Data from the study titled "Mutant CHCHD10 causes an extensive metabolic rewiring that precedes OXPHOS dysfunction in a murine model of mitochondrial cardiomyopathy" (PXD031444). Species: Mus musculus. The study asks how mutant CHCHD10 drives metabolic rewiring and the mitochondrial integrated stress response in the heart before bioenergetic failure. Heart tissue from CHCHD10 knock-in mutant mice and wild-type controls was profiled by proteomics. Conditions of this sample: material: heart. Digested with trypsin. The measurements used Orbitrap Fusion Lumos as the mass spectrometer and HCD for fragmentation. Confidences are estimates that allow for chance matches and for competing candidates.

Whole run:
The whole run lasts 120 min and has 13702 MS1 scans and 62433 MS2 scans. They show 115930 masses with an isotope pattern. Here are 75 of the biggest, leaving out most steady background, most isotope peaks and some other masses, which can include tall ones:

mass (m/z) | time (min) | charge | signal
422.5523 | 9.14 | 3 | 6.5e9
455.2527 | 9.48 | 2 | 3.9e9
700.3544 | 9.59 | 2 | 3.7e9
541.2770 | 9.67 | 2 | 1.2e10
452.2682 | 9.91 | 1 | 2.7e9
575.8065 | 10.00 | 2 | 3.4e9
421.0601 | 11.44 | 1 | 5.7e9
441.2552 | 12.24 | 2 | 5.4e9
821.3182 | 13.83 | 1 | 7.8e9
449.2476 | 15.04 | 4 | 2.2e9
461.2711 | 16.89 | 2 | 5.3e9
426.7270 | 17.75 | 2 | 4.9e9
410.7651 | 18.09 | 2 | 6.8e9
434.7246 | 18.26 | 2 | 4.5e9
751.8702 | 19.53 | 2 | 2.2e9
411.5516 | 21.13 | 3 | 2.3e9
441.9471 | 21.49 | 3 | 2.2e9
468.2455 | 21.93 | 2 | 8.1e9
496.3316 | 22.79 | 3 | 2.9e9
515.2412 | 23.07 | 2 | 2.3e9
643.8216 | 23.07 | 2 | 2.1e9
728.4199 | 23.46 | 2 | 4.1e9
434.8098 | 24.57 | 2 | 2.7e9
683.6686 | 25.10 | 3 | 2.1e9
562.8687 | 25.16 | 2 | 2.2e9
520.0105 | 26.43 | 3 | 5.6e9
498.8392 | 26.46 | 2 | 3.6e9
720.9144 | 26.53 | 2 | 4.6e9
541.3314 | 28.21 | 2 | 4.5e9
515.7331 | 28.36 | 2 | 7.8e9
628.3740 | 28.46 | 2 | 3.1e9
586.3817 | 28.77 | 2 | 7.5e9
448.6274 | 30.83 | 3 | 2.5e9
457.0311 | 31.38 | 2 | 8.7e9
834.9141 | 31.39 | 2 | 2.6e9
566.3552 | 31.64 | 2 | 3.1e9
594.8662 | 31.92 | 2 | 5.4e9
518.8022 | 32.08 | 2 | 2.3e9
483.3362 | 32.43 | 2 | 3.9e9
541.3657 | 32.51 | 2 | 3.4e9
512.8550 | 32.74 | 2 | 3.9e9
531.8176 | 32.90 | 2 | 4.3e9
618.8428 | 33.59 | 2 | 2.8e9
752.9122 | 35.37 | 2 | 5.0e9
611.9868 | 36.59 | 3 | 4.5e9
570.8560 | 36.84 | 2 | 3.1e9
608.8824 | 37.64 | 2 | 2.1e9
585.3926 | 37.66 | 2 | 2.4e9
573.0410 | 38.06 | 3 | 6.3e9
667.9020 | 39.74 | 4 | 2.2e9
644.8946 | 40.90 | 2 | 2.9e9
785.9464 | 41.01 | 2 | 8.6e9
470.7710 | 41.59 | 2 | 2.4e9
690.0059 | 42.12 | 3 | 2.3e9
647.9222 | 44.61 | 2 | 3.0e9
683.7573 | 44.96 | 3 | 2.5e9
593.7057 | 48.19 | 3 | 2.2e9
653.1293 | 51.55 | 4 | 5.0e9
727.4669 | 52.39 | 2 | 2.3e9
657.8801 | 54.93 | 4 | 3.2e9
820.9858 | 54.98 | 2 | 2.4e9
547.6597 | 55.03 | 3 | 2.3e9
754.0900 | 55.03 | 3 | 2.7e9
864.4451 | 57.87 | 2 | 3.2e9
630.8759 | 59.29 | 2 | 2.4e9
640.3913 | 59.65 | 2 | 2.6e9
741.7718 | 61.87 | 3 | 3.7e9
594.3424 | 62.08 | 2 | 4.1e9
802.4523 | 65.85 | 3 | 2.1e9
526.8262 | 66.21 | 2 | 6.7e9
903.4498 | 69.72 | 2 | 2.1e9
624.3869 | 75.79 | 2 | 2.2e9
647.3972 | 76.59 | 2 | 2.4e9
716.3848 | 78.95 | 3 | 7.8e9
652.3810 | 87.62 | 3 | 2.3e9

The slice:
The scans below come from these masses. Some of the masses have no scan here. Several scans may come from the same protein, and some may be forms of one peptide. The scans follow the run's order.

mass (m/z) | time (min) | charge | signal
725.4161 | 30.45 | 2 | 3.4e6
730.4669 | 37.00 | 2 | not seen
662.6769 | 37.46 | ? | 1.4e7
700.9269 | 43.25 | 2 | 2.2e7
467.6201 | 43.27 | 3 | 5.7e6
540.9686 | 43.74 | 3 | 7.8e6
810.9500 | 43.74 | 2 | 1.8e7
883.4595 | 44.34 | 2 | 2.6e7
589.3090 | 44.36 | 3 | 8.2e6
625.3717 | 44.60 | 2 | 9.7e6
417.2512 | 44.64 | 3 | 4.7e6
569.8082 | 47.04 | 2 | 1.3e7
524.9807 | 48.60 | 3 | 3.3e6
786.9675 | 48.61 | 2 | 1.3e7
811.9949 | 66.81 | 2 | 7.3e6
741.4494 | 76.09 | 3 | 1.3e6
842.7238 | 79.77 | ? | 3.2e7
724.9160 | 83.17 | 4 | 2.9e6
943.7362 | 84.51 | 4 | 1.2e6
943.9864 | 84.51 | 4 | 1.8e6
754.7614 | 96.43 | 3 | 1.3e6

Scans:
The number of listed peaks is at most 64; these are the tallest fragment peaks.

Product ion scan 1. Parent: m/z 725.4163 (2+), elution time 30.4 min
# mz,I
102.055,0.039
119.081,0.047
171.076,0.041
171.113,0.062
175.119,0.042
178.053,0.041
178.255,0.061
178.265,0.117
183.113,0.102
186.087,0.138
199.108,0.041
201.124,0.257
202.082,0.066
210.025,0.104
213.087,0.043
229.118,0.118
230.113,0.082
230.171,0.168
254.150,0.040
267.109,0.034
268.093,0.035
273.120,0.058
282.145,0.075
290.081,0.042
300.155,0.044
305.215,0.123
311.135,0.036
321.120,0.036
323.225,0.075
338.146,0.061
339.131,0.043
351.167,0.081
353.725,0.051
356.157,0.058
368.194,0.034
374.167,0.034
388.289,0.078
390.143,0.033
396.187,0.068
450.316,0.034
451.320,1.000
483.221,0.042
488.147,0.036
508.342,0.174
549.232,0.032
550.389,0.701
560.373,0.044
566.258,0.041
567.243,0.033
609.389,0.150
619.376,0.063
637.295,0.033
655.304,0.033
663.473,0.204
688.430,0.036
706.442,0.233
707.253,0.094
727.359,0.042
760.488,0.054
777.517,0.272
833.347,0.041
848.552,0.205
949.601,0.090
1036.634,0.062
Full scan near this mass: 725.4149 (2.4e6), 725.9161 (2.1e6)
Fragment assignments: 451.32 [y1], 550.39 [y2], 663.47 [y3], 777.52 [y4], 848.55 [y5], 949.60 [y6], 1036.63 [y7], 229.12 [b2], 300.16 [b3], 760.49 [y4-NH3], 282.15 [b3-H2O], 396.19 [b4-H2O], 483.22 [b5-H2O], 655.30 [b7-H2O], 102.06 [a1], 201.12 [a2], 171.11 [internal-VA], 186.09 [internal-AN], 202.08 [internal-NS], 273.12 [internal-ANS], 374.17 [internal-ANST], 305.22 [cleaved tag]
Best match: EVANSTANLVK[TMTpro] (99%)
Source protein: Talin-1 (Tln1, P26039) (or a close relative)

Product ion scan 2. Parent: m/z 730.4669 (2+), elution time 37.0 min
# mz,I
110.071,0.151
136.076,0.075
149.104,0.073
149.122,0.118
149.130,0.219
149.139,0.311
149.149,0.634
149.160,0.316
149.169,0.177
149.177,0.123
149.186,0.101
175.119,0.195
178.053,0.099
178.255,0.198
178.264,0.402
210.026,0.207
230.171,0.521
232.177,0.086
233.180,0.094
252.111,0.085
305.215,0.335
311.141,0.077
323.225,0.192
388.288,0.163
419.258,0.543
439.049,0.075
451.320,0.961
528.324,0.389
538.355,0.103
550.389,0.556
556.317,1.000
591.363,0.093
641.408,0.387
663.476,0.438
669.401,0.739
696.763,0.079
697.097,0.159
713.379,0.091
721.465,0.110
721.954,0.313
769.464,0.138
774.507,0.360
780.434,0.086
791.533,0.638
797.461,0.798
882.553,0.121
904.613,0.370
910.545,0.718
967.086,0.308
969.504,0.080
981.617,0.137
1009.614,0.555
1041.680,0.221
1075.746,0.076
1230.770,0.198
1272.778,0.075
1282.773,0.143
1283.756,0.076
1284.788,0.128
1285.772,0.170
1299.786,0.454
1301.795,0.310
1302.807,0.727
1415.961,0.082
Fragment assignments: 451.32 [y1], 550.39 [y2], 663.48 [y3], 791.53 [y4], 904.61 [y5], 1041.68 [y6], 419.26 [b1], 556.32 [b2], 669.40 [b3], 797.46 [b4], 910.55 [b5], 1009.61 [b6], 774.51 [y4-NH3], 780.43 [b4-NH3], 528.32 [a2], 641.41 [a3], 769.46 [a4], 882.55 [a5], 981.62 [a6], 721.47 [parent-H2O^2], 721.95 [parent-NH3^2], 110.07 [immonium H], 305.22 [cleaved tag]
Best match: [TMTpro]-NHIQLVK[TMTpro] (99%)
Source protein: Diablo IAP-binding mitochondrial protein (Diablo, Q9JIQ3)

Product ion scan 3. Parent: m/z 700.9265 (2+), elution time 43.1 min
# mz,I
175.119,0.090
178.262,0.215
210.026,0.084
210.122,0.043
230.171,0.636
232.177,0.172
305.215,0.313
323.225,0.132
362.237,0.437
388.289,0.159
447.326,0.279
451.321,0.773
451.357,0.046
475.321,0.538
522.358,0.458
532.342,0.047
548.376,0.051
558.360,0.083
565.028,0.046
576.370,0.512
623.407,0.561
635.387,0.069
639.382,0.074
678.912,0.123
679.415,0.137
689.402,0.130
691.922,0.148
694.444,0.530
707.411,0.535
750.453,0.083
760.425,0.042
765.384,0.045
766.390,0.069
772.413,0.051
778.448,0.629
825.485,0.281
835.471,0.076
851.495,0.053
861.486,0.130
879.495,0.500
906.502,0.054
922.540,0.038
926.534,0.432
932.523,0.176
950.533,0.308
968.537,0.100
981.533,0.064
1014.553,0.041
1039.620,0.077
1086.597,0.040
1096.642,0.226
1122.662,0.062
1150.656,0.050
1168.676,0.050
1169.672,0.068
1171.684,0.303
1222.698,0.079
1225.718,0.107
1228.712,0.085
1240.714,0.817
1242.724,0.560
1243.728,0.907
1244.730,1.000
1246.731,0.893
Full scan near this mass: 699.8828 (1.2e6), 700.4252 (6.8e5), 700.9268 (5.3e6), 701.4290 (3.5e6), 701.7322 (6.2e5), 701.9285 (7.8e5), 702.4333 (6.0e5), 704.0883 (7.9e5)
Fragment assignments: 451.32 [y1], 522.36 [y2], 623.41 [y3], 694.44 [y4], 825.49 [y5], 926.53 [y6], 1039.62 [y7], 362.24 [b1], 475.32 [b2], 576.37 [b3], 707.41 [b4], 778.45 [b5], 879.50 [b6], 950.53 [b7], 558.36 [b3-H2O], 689.40 [b4-H2O], 861.49 [b6-H2O], 932.52 [b7-H2O], 447.33 [a2], 548.38 [a3], 679.42 [a4], 750.45 [a5], 851.50 [a6], 922.54 [a7], 691.92 [parent-H2O^2], 305.22 [cleaved tag]
Best match: [TMTpro]-GITMATAK[TMTpro] (99%)
Source protein: Talin-1 (Tln1, P26039) (or a close relative)

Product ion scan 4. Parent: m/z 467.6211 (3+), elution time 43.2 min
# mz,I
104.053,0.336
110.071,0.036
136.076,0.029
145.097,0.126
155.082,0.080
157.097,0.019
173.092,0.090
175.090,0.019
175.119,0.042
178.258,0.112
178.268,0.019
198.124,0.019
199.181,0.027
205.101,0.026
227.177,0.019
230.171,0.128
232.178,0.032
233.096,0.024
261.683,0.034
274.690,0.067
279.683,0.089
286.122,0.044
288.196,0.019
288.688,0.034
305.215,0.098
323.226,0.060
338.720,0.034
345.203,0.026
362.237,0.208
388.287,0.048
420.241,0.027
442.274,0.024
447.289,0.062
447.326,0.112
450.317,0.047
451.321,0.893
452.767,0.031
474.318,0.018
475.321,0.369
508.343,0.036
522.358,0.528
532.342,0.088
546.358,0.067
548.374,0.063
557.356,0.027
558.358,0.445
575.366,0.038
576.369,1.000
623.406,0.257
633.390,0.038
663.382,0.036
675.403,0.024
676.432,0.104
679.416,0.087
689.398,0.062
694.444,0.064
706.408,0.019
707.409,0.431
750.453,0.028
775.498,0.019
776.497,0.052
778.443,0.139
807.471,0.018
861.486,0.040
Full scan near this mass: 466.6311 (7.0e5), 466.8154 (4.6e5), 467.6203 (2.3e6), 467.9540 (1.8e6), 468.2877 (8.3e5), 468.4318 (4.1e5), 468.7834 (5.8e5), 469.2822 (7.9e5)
Same neutral mass as scan 3, in a different charge state and at about the same time. Recurring here: that scan's b2, b3, b4, b5, y1, y2, y3 and y4.
Fragment assignments: 451.32 [y1], 522.36 [y2], 261.68 [y2^2], 623.41 [y3], 694.44 [y4], 362.24 [b1], 475.32 [b2], 576.37 [b3], 707.41 [b4], 778.44 [b5], 676.43 [y4-H2O], 338.72 [y4-H2O^2], 807.47 [y5-H2O], 558.36 [b3-H2O], 689.40 [b4-H2O], 861.49 [b6-H2O], 447.33 [a2], 548.37 [a3], 679.42 [a4], 750.45 [a5], 145.10 [internal-AT-CO], 155.08 [internal-AT-H2O], 173.09 [internal-AT], 205.10 [internal-TM-CO], 233.10 [internal-TM], 104.05 [immonium M], 305.22 [cleaved tag]
Best match: [TMTpro]-GITMATAK[TMTpro] (99%)
Source protein: Talin-1 (Tln1, P26039) (or a close relative)

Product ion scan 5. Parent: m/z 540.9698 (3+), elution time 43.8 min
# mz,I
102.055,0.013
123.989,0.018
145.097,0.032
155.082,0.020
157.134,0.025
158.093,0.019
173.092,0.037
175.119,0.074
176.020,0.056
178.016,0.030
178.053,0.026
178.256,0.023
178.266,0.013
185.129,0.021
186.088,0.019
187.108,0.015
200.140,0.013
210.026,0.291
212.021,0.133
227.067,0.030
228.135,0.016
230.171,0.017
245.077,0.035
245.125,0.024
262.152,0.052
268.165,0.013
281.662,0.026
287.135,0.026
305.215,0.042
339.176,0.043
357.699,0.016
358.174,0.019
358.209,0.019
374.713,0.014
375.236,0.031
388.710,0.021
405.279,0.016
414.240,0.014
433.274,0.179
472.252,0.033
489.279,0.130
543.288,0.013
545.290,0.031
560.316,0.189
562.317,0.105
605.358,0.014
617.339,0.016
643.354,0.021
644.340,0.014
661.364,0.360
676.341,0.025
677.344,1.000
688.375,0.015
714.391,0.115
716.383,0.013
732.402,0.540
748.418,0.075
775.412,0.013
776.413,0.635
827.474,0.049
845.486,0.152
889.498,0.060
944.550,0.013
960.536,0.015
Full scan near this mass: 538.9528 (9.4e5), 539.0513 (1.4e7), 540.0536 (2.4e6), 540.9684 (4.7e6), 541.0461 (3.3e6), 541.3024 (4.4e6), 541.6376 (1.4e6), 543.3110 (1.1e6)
Fragment assignments: 175.12 [y1], 262.15 [y2], 375.24 [y3], 489.28 [y4], 560.32 [y5], 661.36 [y6], 732.40 [y7], 845.49 [y8], 944.55 [y9], 433.27 [b1], 562.32 [b2], 677.34 [b3], 776.41 [b4], 889.50 [b5], 960.54 [b6], 158.09 [y1-NH3], 245.13 [y2-NH3], 358.21 [y3-NH3], 472.25 [y4-NH3], 543.29 [y5-NH3], 643.35 [y6-H2O], 644.34 [y6-NH3], 714.39 [y7-H2O], 357.70 [y7-H2O^2], 827.47 [y8-H2O], 414.24 [y8-H2O^2], 545.29 [b2-NH3], 405.28 [a1], 748.42 [a4], 145.10 [internal-AT-CO], 155.08 [internal-AT-H2O], 157.13 [internal-IA-CO], 173.09 [internal-AT], 185.13 [internal-IA], 186.09 [internal-AN], 200.14 [internal-NL-CO], 227.07 [internal-ED-H2O], 228.14 [internal-NL], 245.08 [internal-ED], 287.14 [internal-TAN], 358.17 [internal-ATAN], 102.06 [immonium E], 305.22 [cleaved tag]
Best match: [TMTpro]-QEDVIATANLSR (99%)
Source protein: Talin-1 (Tln1, P26039) (or a close relative)

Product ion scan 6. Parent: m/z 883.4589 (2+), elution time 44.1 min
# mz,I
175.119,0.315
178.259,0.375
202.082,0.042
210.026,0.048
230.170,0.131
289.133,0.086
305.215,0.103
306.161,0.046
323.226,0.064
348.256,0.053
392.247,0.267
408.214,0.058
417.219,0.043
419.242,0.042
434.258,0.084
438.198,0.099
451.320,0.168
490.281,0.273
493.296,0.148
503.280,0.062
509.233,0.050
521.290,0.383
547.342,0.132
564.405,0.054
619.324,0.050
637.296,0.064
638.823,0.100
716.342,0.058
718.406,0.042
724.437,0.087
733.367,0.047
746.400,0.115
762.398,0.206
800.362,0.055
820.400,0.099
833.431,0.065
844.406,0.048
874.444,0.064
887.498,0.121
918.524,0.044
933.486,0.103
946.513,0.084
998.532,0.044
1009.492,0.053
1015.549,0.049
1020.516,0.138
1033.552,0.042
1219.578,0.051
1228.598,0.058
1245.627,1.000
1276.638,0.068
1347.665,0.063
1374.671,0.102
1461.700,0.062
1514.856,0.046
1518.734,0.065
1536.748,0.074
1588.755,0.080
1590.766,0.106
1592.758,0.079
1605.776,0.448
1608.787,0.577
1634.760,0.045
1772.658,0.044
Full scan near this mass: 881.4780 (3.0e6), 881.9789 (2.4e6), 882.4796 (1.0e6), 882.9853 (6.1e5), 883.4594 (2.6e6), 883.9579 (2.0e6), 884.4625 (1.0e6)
Fragment assignments: 175.12 [y1], 306.16 [y2], 419.24 [y3], 490.28 [y4], 619.32 [y5], 733.37 [y6], 820.40 [y7], 933.49 [y8], 1020.52 [y9], 1245.63 [y11], 1374.67 [y12], 392.25 [b1], 521.29 [b2], 746.40 [b4], 833.43 [b5], 946.51 [b6], 1033.55 [b7], 1276.64 [b9], 1347.67 [b10], 289.13 [y2-NH3], 716.34 [y6-NH3], 1228.60 [y11-NH3], 503.28 [b2-H2O], 493.30 [a2], 718.41 [a4], 918.52 [a6], 202.08 [internal-SN], 305.22 [cleaved tag]
Best match: [TMTpro]-SEPQSLSNEALMR (99%)
Source protein: Diablo IAP-binding mitochondrial protein (Diablo, Q9JIQ3)

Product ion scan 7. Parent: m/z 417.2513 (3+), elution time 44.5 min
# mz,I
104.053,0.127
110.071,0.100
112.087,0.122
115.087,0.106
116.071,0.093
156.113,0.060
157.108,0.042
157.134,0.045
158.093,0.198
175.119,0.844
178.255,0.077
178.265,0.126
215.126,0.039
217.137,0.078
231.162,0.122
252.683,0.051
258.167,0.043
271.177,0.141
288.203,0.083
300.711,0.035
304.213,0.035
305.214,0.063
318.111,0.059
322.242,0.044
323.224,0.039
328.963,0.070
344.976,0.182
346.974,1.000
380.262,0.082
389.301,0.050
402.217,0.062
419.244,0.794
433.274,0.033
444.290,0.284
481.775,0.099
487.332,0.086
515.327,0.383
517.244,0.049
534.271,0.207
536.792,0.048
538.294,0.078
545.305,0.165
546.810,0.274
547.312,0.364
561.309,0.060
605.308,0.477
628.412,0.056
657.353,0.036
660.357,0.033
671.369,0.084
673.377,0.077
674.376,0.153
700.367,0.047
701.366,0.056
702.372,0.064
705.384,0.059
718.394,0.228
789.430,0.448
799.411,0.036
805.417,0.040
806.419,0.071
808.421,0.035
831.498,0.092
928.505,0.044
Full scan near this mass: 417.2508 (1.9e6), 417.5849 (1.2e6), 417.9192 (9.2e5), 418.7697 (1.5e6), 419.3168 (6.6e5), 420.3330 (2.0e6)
Fragment assignments: 175.12 [y1], 288.20 [y2], 419.24 [y3], 534.27 [y4], 605.31 [y5], 718.39 [y6], 789.43 [y7], 231.16 [b1^2], 323.22 [b3^2], 831.50 [b5], 481.78 [b6^2], 157.11 [y1-H2O], 158.09 [y1-NH3], 271.18 [y2-NH3], 402.22 [y3-NH3], 517.24 [y4-NH3], 701.37 [y6-NH3], 515.33 [b2-NH3], 258.17 [b2-NH3^2], 628.41 [b3-NH3], 318.11 [internal-ADM], 104.05 [immonium M], 112.09 [immonium R-NH3], 305.21 [cleaved tag]
Best match: [TMTpro]-RAIADMLR (99%)
Source protein: Talin-1 (Tln1, P26039)

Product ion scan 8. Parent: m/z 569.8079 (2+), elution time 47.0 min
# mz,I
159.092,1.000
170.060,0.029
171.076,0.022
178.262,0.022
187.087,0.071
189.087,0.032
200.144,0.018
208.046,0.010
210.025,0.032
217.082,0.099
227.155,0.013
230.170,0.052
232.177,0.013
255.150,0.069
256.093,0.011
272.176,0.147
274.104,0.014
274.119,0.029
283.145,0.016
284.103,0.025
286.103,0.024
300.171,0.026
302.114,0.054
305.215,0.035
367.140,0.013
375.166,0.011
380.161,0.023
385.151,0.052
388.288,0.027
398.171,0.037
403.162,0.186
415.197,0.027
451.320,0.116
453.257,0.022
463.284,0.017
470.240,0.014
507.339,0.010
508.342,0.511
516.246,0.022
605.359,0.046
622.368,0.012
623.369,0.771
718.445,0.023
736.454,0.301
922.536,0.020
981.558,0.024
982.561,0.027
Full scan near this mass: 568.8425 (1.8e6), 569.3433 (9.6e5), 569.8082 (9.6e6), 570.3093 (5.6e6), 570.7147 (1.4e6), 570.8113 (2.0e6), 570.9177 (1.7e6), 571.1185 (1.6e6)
Fragment assignments: 451.32 [y1], 508.34 [y2], 623.37 [y3], 736.45 [y4], 403.16 [b3], 516.25 [b4], 605.36 [y3-H2O], 718.45 [y4-H2O], 385.15 [b3-H2O], 375.17 [a3], 305.22 [cleaved tag]
Best match: [Acetyl]-M[Oxidation]VNIDGK[TMTpro] (95%)
Source protein: Ras-related protein Rab-2B (Rab2b, P59279)

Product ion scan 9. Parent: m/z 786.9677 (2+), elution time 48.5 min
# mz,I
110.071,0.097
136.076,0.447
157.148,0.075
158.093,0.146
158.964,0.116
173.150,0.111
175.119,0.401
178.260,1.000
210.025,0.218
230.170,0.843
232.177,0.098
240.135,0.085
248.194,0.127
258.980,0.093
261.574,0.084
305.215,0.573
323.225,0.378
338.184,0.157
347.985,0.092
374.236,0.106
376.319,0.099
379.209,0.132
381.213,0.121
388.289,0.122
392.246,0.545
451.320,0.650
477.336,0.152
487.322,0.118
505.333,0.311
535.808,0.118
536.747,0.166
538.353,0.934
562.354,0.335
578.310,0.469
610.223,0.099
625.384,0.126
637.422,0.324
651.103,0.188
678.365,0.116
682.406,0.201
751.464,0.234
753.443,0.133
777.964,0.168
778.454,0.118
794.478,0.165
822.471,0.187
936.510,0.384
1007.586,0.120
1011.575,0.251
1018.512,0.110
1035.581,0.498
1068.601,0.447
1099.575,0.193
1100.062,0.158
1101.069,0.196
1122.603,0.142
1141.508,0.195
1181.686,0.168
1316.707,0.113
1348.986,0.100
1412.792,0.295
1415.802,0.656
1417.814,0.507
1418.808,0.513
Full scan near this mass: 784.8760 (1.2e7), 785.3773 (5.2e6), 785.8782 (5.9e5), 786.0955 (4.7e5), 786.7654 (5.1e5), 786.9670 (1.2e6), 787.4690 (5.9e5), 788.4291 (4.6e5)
Fragment assignments: 451.32 [y1], 538.35 [y2], 637.42 [y3], 751.46 [y4], 1011.58 [y6], 1068.60 [y7], 1181.69 [y8], 392.25 [b1], 505.33 [b2], 562.35 [b3], 822.47 [b5], 936.51 [b6], 1035.58 [b7], 1122.60 [b8], 487.32 [b2-H2O], 477.34 [a2], 794.48 [a5], 1007.59 [a7], 777.96 [parent-H2O^2], 778.45 [parent-NH3^2], 136.08 [immonium Y], 305.22 [cleaved tag]
Best match: [TMTpro]-SLGPYNVSK[TMTpro] (99%)
Source protein: Dehydrogenase/reductase SDR family member 4 (Dhrs4, Q99LB2)

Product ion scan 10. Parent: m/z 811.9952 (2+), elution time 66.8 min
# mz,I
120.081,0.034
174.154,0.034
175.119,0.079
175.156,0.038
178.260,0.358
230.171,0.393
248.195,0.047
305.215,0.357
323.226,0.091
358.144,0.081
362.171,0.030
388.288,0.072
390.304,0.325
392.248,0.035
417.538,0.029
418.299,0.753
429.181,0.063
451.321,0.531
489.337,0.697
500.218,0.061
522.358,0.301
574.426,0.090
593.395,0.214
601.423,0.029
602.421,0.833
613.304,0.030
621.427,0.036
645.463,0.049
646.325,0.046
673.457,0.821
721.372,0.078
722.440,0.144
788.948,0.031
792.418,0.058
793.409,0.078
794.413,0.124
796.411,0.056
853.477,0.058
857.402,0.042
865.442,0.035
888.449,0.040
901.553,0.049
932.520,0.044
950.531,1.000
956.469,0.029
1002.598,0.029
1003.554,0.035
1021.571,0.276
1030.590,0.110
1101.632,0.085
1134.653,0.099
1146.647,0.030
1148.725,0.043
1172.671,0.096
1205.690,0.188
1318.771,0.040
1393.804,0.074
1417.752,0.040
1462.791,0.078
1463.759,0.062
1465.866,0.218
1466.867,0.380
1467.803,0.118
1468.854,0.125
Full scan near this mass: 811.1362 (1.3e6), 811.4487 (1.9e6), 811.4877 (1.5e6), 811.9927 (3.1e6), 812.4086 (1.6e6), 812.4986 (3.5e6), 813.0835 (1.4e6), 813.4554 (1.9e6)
Fragment assignments: 451.32 [y1], 1021.57 [y6], 1134.65 [y7], 1205.69 [y8], 418.30 [b1], 489.34 [b2], 602.42 [b3], 1172.67 [b8], 1003.55 [y6-H2O], 390.30 [a1], 574.43 [a3], 305.22 [cleaved tag]
Best match: [TMTpro]-LAIDTWAPK[TMTpro] (15%) or [TMTpro]-LAIDTWPAK[TMTpro] (10%)
Source protein: Vomeronasal 2, receptor 85 (Vmn2r85, G3UW56), if the peptide is right

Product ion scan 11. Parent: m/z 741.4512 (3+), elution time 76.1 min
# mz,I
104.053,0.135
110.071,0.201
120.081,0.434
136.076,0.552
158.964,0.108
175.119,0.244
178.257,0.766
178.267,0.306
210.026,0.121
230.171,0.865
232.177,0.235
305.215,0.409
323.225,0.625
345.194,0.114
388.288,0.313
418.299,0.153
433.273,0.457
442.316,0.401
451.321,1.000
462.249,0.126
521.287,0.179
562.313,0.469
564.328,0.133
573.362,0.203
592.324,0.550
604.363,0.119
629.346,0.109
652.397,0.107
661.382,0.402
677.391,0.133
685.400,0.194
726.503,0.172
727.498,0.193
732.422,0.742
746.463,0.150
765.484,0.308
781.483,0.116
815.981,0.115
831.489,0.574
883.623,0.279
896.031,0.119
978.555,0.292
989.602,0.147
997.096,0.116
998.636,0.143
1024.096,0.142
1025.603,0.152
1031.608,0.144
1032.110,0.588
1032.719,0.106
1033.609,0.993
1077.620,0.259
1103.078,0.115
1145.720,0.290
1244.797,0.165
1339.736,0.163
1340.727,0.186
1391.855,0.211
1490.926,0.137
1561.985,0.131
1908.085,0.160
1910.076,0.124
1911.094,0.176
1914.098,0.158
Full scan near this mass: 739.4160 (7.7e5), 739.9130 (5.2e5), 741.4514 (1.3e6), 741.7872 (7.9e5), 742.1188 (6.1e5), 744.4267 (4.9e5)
Fragment assignments: 451.32 [y1], 883.62 [y2], 442.32 [y2^2], 1145.72 [y4], 573.36 [y4^2], 1244.80 [y5], 1391.86 [y6], 1490.93 [y7], 781.48 [y8^2], 433.27 [b1], 562.31 [b2], 661.38 [b3], 732.42 [b4], 831.49 [b5], 978.56 [b6], 1077.62 [b7], 1339.74 [b9], 120.08 [immonium F], 305.22 [cleaved tag]
Best match: [TMTpro]-QEVAVFVFDK[TMTpro]K[TMTpro] (99%)
Source protein: SCY1-like protein 2 (Scyl2, Q8CFE4)

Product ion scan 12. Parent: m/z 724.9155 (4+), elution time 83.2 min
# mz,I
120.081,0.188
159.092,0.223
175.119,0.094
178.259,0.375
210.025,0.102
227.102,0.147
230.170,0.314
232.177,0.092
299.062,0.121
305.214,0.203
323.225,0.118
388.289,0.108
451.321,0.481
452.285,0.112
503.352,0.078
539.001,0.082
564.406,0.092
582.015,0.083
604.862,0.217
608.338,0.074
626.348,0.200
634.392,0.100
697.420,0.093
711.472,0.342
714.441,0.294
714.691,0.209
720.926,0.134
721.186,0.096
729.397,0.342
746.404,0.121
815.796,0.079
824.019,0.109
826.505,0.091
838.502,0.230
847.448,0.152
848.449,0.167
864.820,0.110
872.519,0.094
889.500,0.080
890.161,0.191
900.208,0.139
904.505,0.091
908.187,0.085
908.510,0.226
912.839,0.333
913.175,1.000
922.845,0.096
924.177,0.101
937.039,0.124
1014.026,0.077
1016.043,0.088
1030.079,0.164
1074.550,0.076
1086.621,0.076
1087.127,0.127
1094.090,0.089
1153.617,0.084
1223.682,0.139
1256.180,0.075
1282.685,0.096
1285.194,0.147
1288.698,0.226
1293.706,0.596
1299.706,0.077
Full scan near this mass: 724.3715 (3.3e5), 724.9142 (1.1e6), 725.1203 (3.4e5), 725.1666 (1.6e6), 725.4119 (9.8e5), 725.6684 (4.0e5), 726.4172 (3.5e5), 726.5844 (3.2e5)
Fragment assignments: 451.32 [y1], 564.41 [y2], 711.47 [y3], 826.51 [y4], 539.00 [y8^3], 872.52 [y9^2], 582.02 [y9^3], 937.04 [y10^2], 1030.08 [y11^2], 1086.62 [y12^2], 815.80 [y15^3], 452.29 [b1], 626.35 [b3], 838.50 [b5], 1153.62 [b7], 729.40 [b13^3], 1223.68 [b15^2], 608.34 [b3-H2O], 120.08 [immonium F], 159.09 [immonium W], 305.21 [cleaved tag], 1087.13 [y12^2 isotope]
Best match: [TMTpro]-FSSVLWEEK[TMTpro]AREDFIK[TMTpro] (99%)
Source protein: Dehydrogenase/reductase SDR family member 4 (Dhrs4, Q99LB2)

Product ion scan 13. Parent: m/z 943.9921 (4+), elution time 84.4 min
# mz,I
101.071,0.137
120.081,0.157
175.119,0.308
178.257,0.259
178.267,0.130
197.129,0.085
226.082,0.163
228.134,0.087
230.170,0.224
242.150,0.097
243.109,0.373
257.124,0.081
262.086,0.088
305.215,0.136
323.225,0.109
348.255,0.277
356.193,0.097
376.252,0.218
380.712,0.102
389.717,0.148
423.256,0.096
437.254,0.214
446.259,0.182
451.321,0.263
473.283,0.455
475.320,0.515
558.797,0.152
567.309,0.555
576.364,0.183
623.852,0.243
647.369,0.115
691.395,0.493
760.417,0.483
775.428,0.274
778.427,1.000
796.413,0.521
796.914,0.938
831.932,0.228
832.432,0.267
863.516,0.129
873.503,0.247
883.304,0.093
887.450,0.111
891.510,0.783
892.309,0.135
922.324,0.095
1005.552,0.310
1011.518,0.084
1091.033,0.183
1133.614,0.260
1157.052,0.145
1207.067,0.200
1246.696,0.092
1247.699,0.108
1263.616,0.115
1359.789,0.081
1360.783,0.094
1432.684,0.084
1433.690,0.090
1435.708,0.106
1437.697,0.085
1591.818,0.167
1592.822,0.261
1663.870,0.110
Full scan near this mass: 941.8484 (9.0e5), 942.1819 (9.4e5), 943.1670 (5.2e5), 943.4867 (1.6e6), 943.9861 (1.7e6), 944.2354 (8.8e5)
Fragment assignments: 175.12 [y1], 473.28 [y4], 1591.82 [y11], 796.41 [y11^2], 831.93 [y12^2], 376.25 [b1], 475.32 [b2], 576.36 [b3], 691.40 [b4], 778.43 [b5], 891.51 [b6], 1005.55 [b7], 1133.61 [b8], 1246.70 [b9], 1359.79 [b10], 887.45 [y13-NH3^2], 760.42 [b5-H2O], 873.50 [b6-H2O], 348.26 [a1], 863.52 [a6], 228.13 [internal-IN], 242.15 [internal-QL], 243.11 [internal-NQ], 257.12 [internal-QQ], 262.09 [internal-C[Carbamidomethyl]T], 356.19 [internal-INQ], 101.07 [immonium Q], 305.22 [cleaved tag], 796.91 [y11^2 isotope], 832.43 [y12^2 isotope], 1247.70 [b9 isotope], 1360.78 [b10 isotope], 1592.82 [y11 isotope]
Best match: [TMTpro]-AVTDSINQLITMC[Carbamidomethyl]TQQAPGQK[TMTpro]EC[Carbamidomethyl]DNALR via the M+2 peak (50%) or [TMTpro]-AVTDSINQLITMC[Carbamidomethyl]TQQ[Deamidated]APGQK[TMTpro]EC[Carbamidomethyl]DNALR via the M+1 peak (25%) or [TMTpro]-AVTDSINQLITMC[Carbamidomethyl]TQ[Deamidated]QAPGQK[TMTpro]EC[Carbamidomethyl]DNALR via the M+1 peak (20%)
Source protein: Talin-1 (Tln1, P26039)

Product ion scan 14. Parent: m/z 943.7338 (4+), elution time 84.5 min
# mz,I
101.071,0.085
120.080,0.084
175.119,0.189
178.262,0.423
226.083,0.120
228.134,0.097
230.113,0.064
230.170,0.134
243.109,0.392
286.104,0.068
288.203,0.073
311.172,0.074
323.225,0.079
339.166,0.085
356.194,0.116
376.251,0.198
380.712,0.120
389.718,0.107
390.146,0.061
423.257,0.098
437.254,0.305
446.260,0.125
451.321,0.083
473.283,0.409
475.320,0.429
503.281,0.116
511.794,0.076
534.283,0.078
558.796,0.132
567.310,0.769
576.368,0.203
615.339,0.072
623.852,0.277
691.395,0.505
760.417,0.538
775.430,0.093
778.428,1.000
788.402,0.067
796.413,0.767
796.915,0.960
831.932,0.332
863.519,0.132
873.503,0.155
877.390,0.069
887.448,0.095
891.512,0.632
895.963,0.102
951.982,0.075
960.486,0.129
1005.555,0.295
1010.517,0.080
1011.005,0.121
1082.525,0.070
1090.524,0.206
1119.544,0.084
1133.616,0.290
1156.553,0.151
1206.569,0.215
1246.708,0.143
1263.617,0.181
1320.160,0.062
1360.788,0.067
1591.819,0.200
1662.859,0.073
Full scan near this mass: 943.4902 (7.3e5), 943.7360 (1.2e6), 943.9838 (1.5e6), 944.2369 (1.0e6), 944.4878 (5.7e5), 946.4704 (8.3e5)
Fragment assignments: 175.12 [y1], 288.20 [y2], 473.28 [y4], 877.39 [y7], 1591.82 [y11], 796.41 [y11^2], 1662.86 [y12], 831.93 [y12^2], 895.96 [y13^2], 960.49 [y14^2], 1011.01 [y15^2], 1156.55 [y17^2], 1263.62 [y19^2], 1320.16 [y20^2], 376.25 [b1], 475.32 [b2], 576.37 [b3], 691.40 [b4], 778.43 [b5], 891.51 [b6], 1005.56 [b7], 1133.62 [b8], 1246.71 [b9], 887.45 [y13-NH3^2], 760.42 [b5-H2O], 873.50 [b6-H2O], 863.52 [a6], 228.13 [internal-IN], 243.11 [internal-NQ], 356.19 [internal-INQ], 101.07 [immonium Q], 796.92 [y11^2 isotope]
Best match: [TMTpro]-AVTDSINQLITMC[Carbamidomethyl]TQ[Deamidated]QAPGQK[TMTpro]EC[Carbamidomethyl]DNALR (50%) or [TMTpro]-AVTDSINQLITMC[Carbamidomethyl]TQQAPGQK[TMTpro]EC[Carbamidomethyl]DNALR via the M+1 peak (30%) or [TMTpro]-AVTDSINQLITMC[Carbamidomethyl]TQQ[Deamidated]APGQK[TMTpro]EC[Carbamidomethyl]DNALR (5%)
Source protein: Talin-1 (Tln1, P26039)

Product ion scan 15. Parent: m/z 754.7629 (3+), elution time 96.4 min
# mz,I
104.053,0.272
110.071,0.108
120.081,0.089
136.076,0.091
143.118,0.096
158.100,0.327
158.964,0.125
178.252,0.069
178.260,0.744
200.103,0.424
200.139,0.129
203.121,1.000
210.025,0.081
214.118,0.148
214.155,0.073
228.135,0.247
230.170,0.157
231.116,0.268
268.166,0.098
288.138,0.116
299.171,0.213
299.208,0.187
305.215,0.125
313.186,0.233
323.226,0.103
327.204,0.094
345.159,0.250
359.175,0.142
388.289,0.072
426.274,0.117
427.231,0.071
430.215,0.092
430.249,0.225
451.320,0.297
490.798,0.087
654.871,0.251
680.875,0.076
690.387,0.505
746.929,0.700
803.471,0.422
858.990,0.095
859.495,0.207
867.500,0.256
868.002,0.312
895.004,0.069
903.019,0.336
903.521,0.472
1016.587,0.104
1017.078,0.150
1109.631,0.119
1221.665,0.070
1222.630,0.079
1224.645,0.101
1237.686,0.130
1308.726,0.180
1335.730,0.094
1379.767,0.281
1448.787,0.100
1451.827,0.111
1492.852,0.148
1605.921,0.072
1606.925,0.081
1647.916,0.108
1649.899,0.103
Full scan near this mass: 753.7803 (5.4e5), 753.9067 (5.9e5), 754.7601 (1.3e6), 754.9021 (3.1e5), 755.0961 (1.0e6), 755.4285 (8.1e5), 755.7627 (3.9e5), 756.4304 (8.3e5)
Fragment assignments: 451.32 [y1], 426.27 [y4^2], 490.80 [y5^2], 1109.63 [y6], 1237.69 [y7], 1308.73 [y8], 654.87 [y8^2], 1379.77 [y9], 690.39 [y9^2], 1492.85 [y10], 746.93 [y10^2], 1605.92 [y11], 803.47 [y11^2], 867.50 [y12^2], 903.02 [y13^2], 1016.59 [y16^2], 231.12 [b2], 288.14 [b3], 345.16 [b4], 858.99 [y12-NH3^2], 203.12 [a2], 200.10 [internal-AQ], 214.12 [internal-VGG], 228.14 [internal-GGI], 299.17 [internal-GGIA], 313.19 [internal-IAQ], 327.20 [internal-VGGI], 104.05 [immonium M], 305.22 [cleaved tag], 868.00 [y12^2 isotope], 903.52 [y13^2 isotope], 1606.93 [y11 isotope]
Best match: MVGGIAQIIAAQEEMLRK[TMTpro] (99%)
Source protein: Talin-1 (Tln1, P26039)

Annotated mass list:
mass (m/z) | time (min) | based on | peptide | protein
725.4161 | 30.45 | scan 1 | EVANSTANLVK[TMTpro] | Tln1 (or a close relative)
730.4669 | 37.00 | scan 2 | [TMTpro]-NHIQLVK[TMTpro] | Diablo
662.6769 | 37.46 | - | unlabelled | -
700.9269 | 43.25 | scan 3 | [TMTpro]-GITMATAK[TMTpro] | Tln1 (or a close relative)
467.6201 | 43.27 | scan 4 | [TMTpro]-GITMATAK[TMTpro] | Tln1 (or a close relative)
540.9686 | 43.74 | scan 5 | [TMTpro]-QEDVIATANLSR | Tln1 (or a close relative)
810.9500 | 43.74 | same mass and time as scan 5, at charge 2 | [TMTpro]-QEDVIATANLSR | Tln1 (or a close relative)
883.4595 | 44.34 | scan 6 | [TMTpro]-SEPQSLSNEALMR | Diablo
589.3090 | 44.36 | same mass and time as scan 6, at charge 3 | [TMTpro]-SEPQSLSNEALMR | Diablo
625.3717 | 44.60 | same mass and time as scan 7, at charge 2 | [TMTpro]-RAIADMLR | Tln1
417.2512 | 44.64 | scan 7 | [TMTpro]-RAIADMLR | Tln1
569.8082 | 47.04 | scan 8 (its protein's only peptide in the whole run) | [Acetyl]-M[Oxidation]VNIDGK[TMTpro] | Rab2b (rests on one peptide)
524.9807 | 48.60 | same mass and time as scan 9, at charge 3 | [TMTpro]-SLGPYNVSK[TMTpro] | Dhrs4
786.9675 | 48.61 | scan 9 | [TMTpro]-SLGPYNVSK[TMTpro] | Dhrs4
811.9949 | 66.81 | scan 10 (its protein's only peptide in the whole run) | [TMTpro]-LAIDTWAPK[TMTpro] (only a guess) | Vmn2r85, if the peptide is right (rests on one peptide)
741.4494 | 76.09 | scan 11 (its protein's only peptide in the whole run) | [TMTpro]-QEVAVFVFDK[TMTpro]K[TMTpro] | Scyl2 (rests on one peptide)
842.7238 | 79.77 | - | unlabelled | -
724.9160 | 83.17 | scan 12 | [TMTpro]-FSSVLWEEK[TMTpro]AREDFIK[TMTpro] | Dhrs4
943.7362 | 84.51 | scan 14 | [TMTpro]-AVTDSINQLITMC[Carbamidomethyl]TQ[Deamidated]QAPGQK[TMTpro]EC[Carbamidomethyl]DNALR (uncertain) | Tln1
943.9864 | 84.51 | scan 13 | [TMTpro]-AVTDSINQLITMC[Carbamidomethyl]TQQAPGQK[TMTpro]EC[Carbamidomethyl]DNALR via the M+2 peak (uncertain) | Tln1
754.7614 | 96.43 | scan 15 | MVGGIAQIIAAQEEMLRK[TMTpro] | Tln1

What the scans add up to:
- Scans 1, 3, 4, 5, 7, 13, 14 and 15: 6 peptides of Talin-1 (Tln1, P26039). These scans cover residues 1341-1368, 1531-1541, 2181-2188, 2198-2217 and 2494-2511 of its 2541 residues. 3 of the peptides could also come from a close relative.
- Scans 2 and 6: 2 peptides of Diablo IAP-binding mitochondrial protein (Diablo, Q9JIQ3). These scans cover residues 61-73 and 183-189 of its 237 residues.
- Scans 9 and 12: 2 peptides of Dehydrogenase/reductase SDR family member 4 (Dhrs4, Q99LB2). These scans cover residues 179-187 and 220-235 of its 279 residues.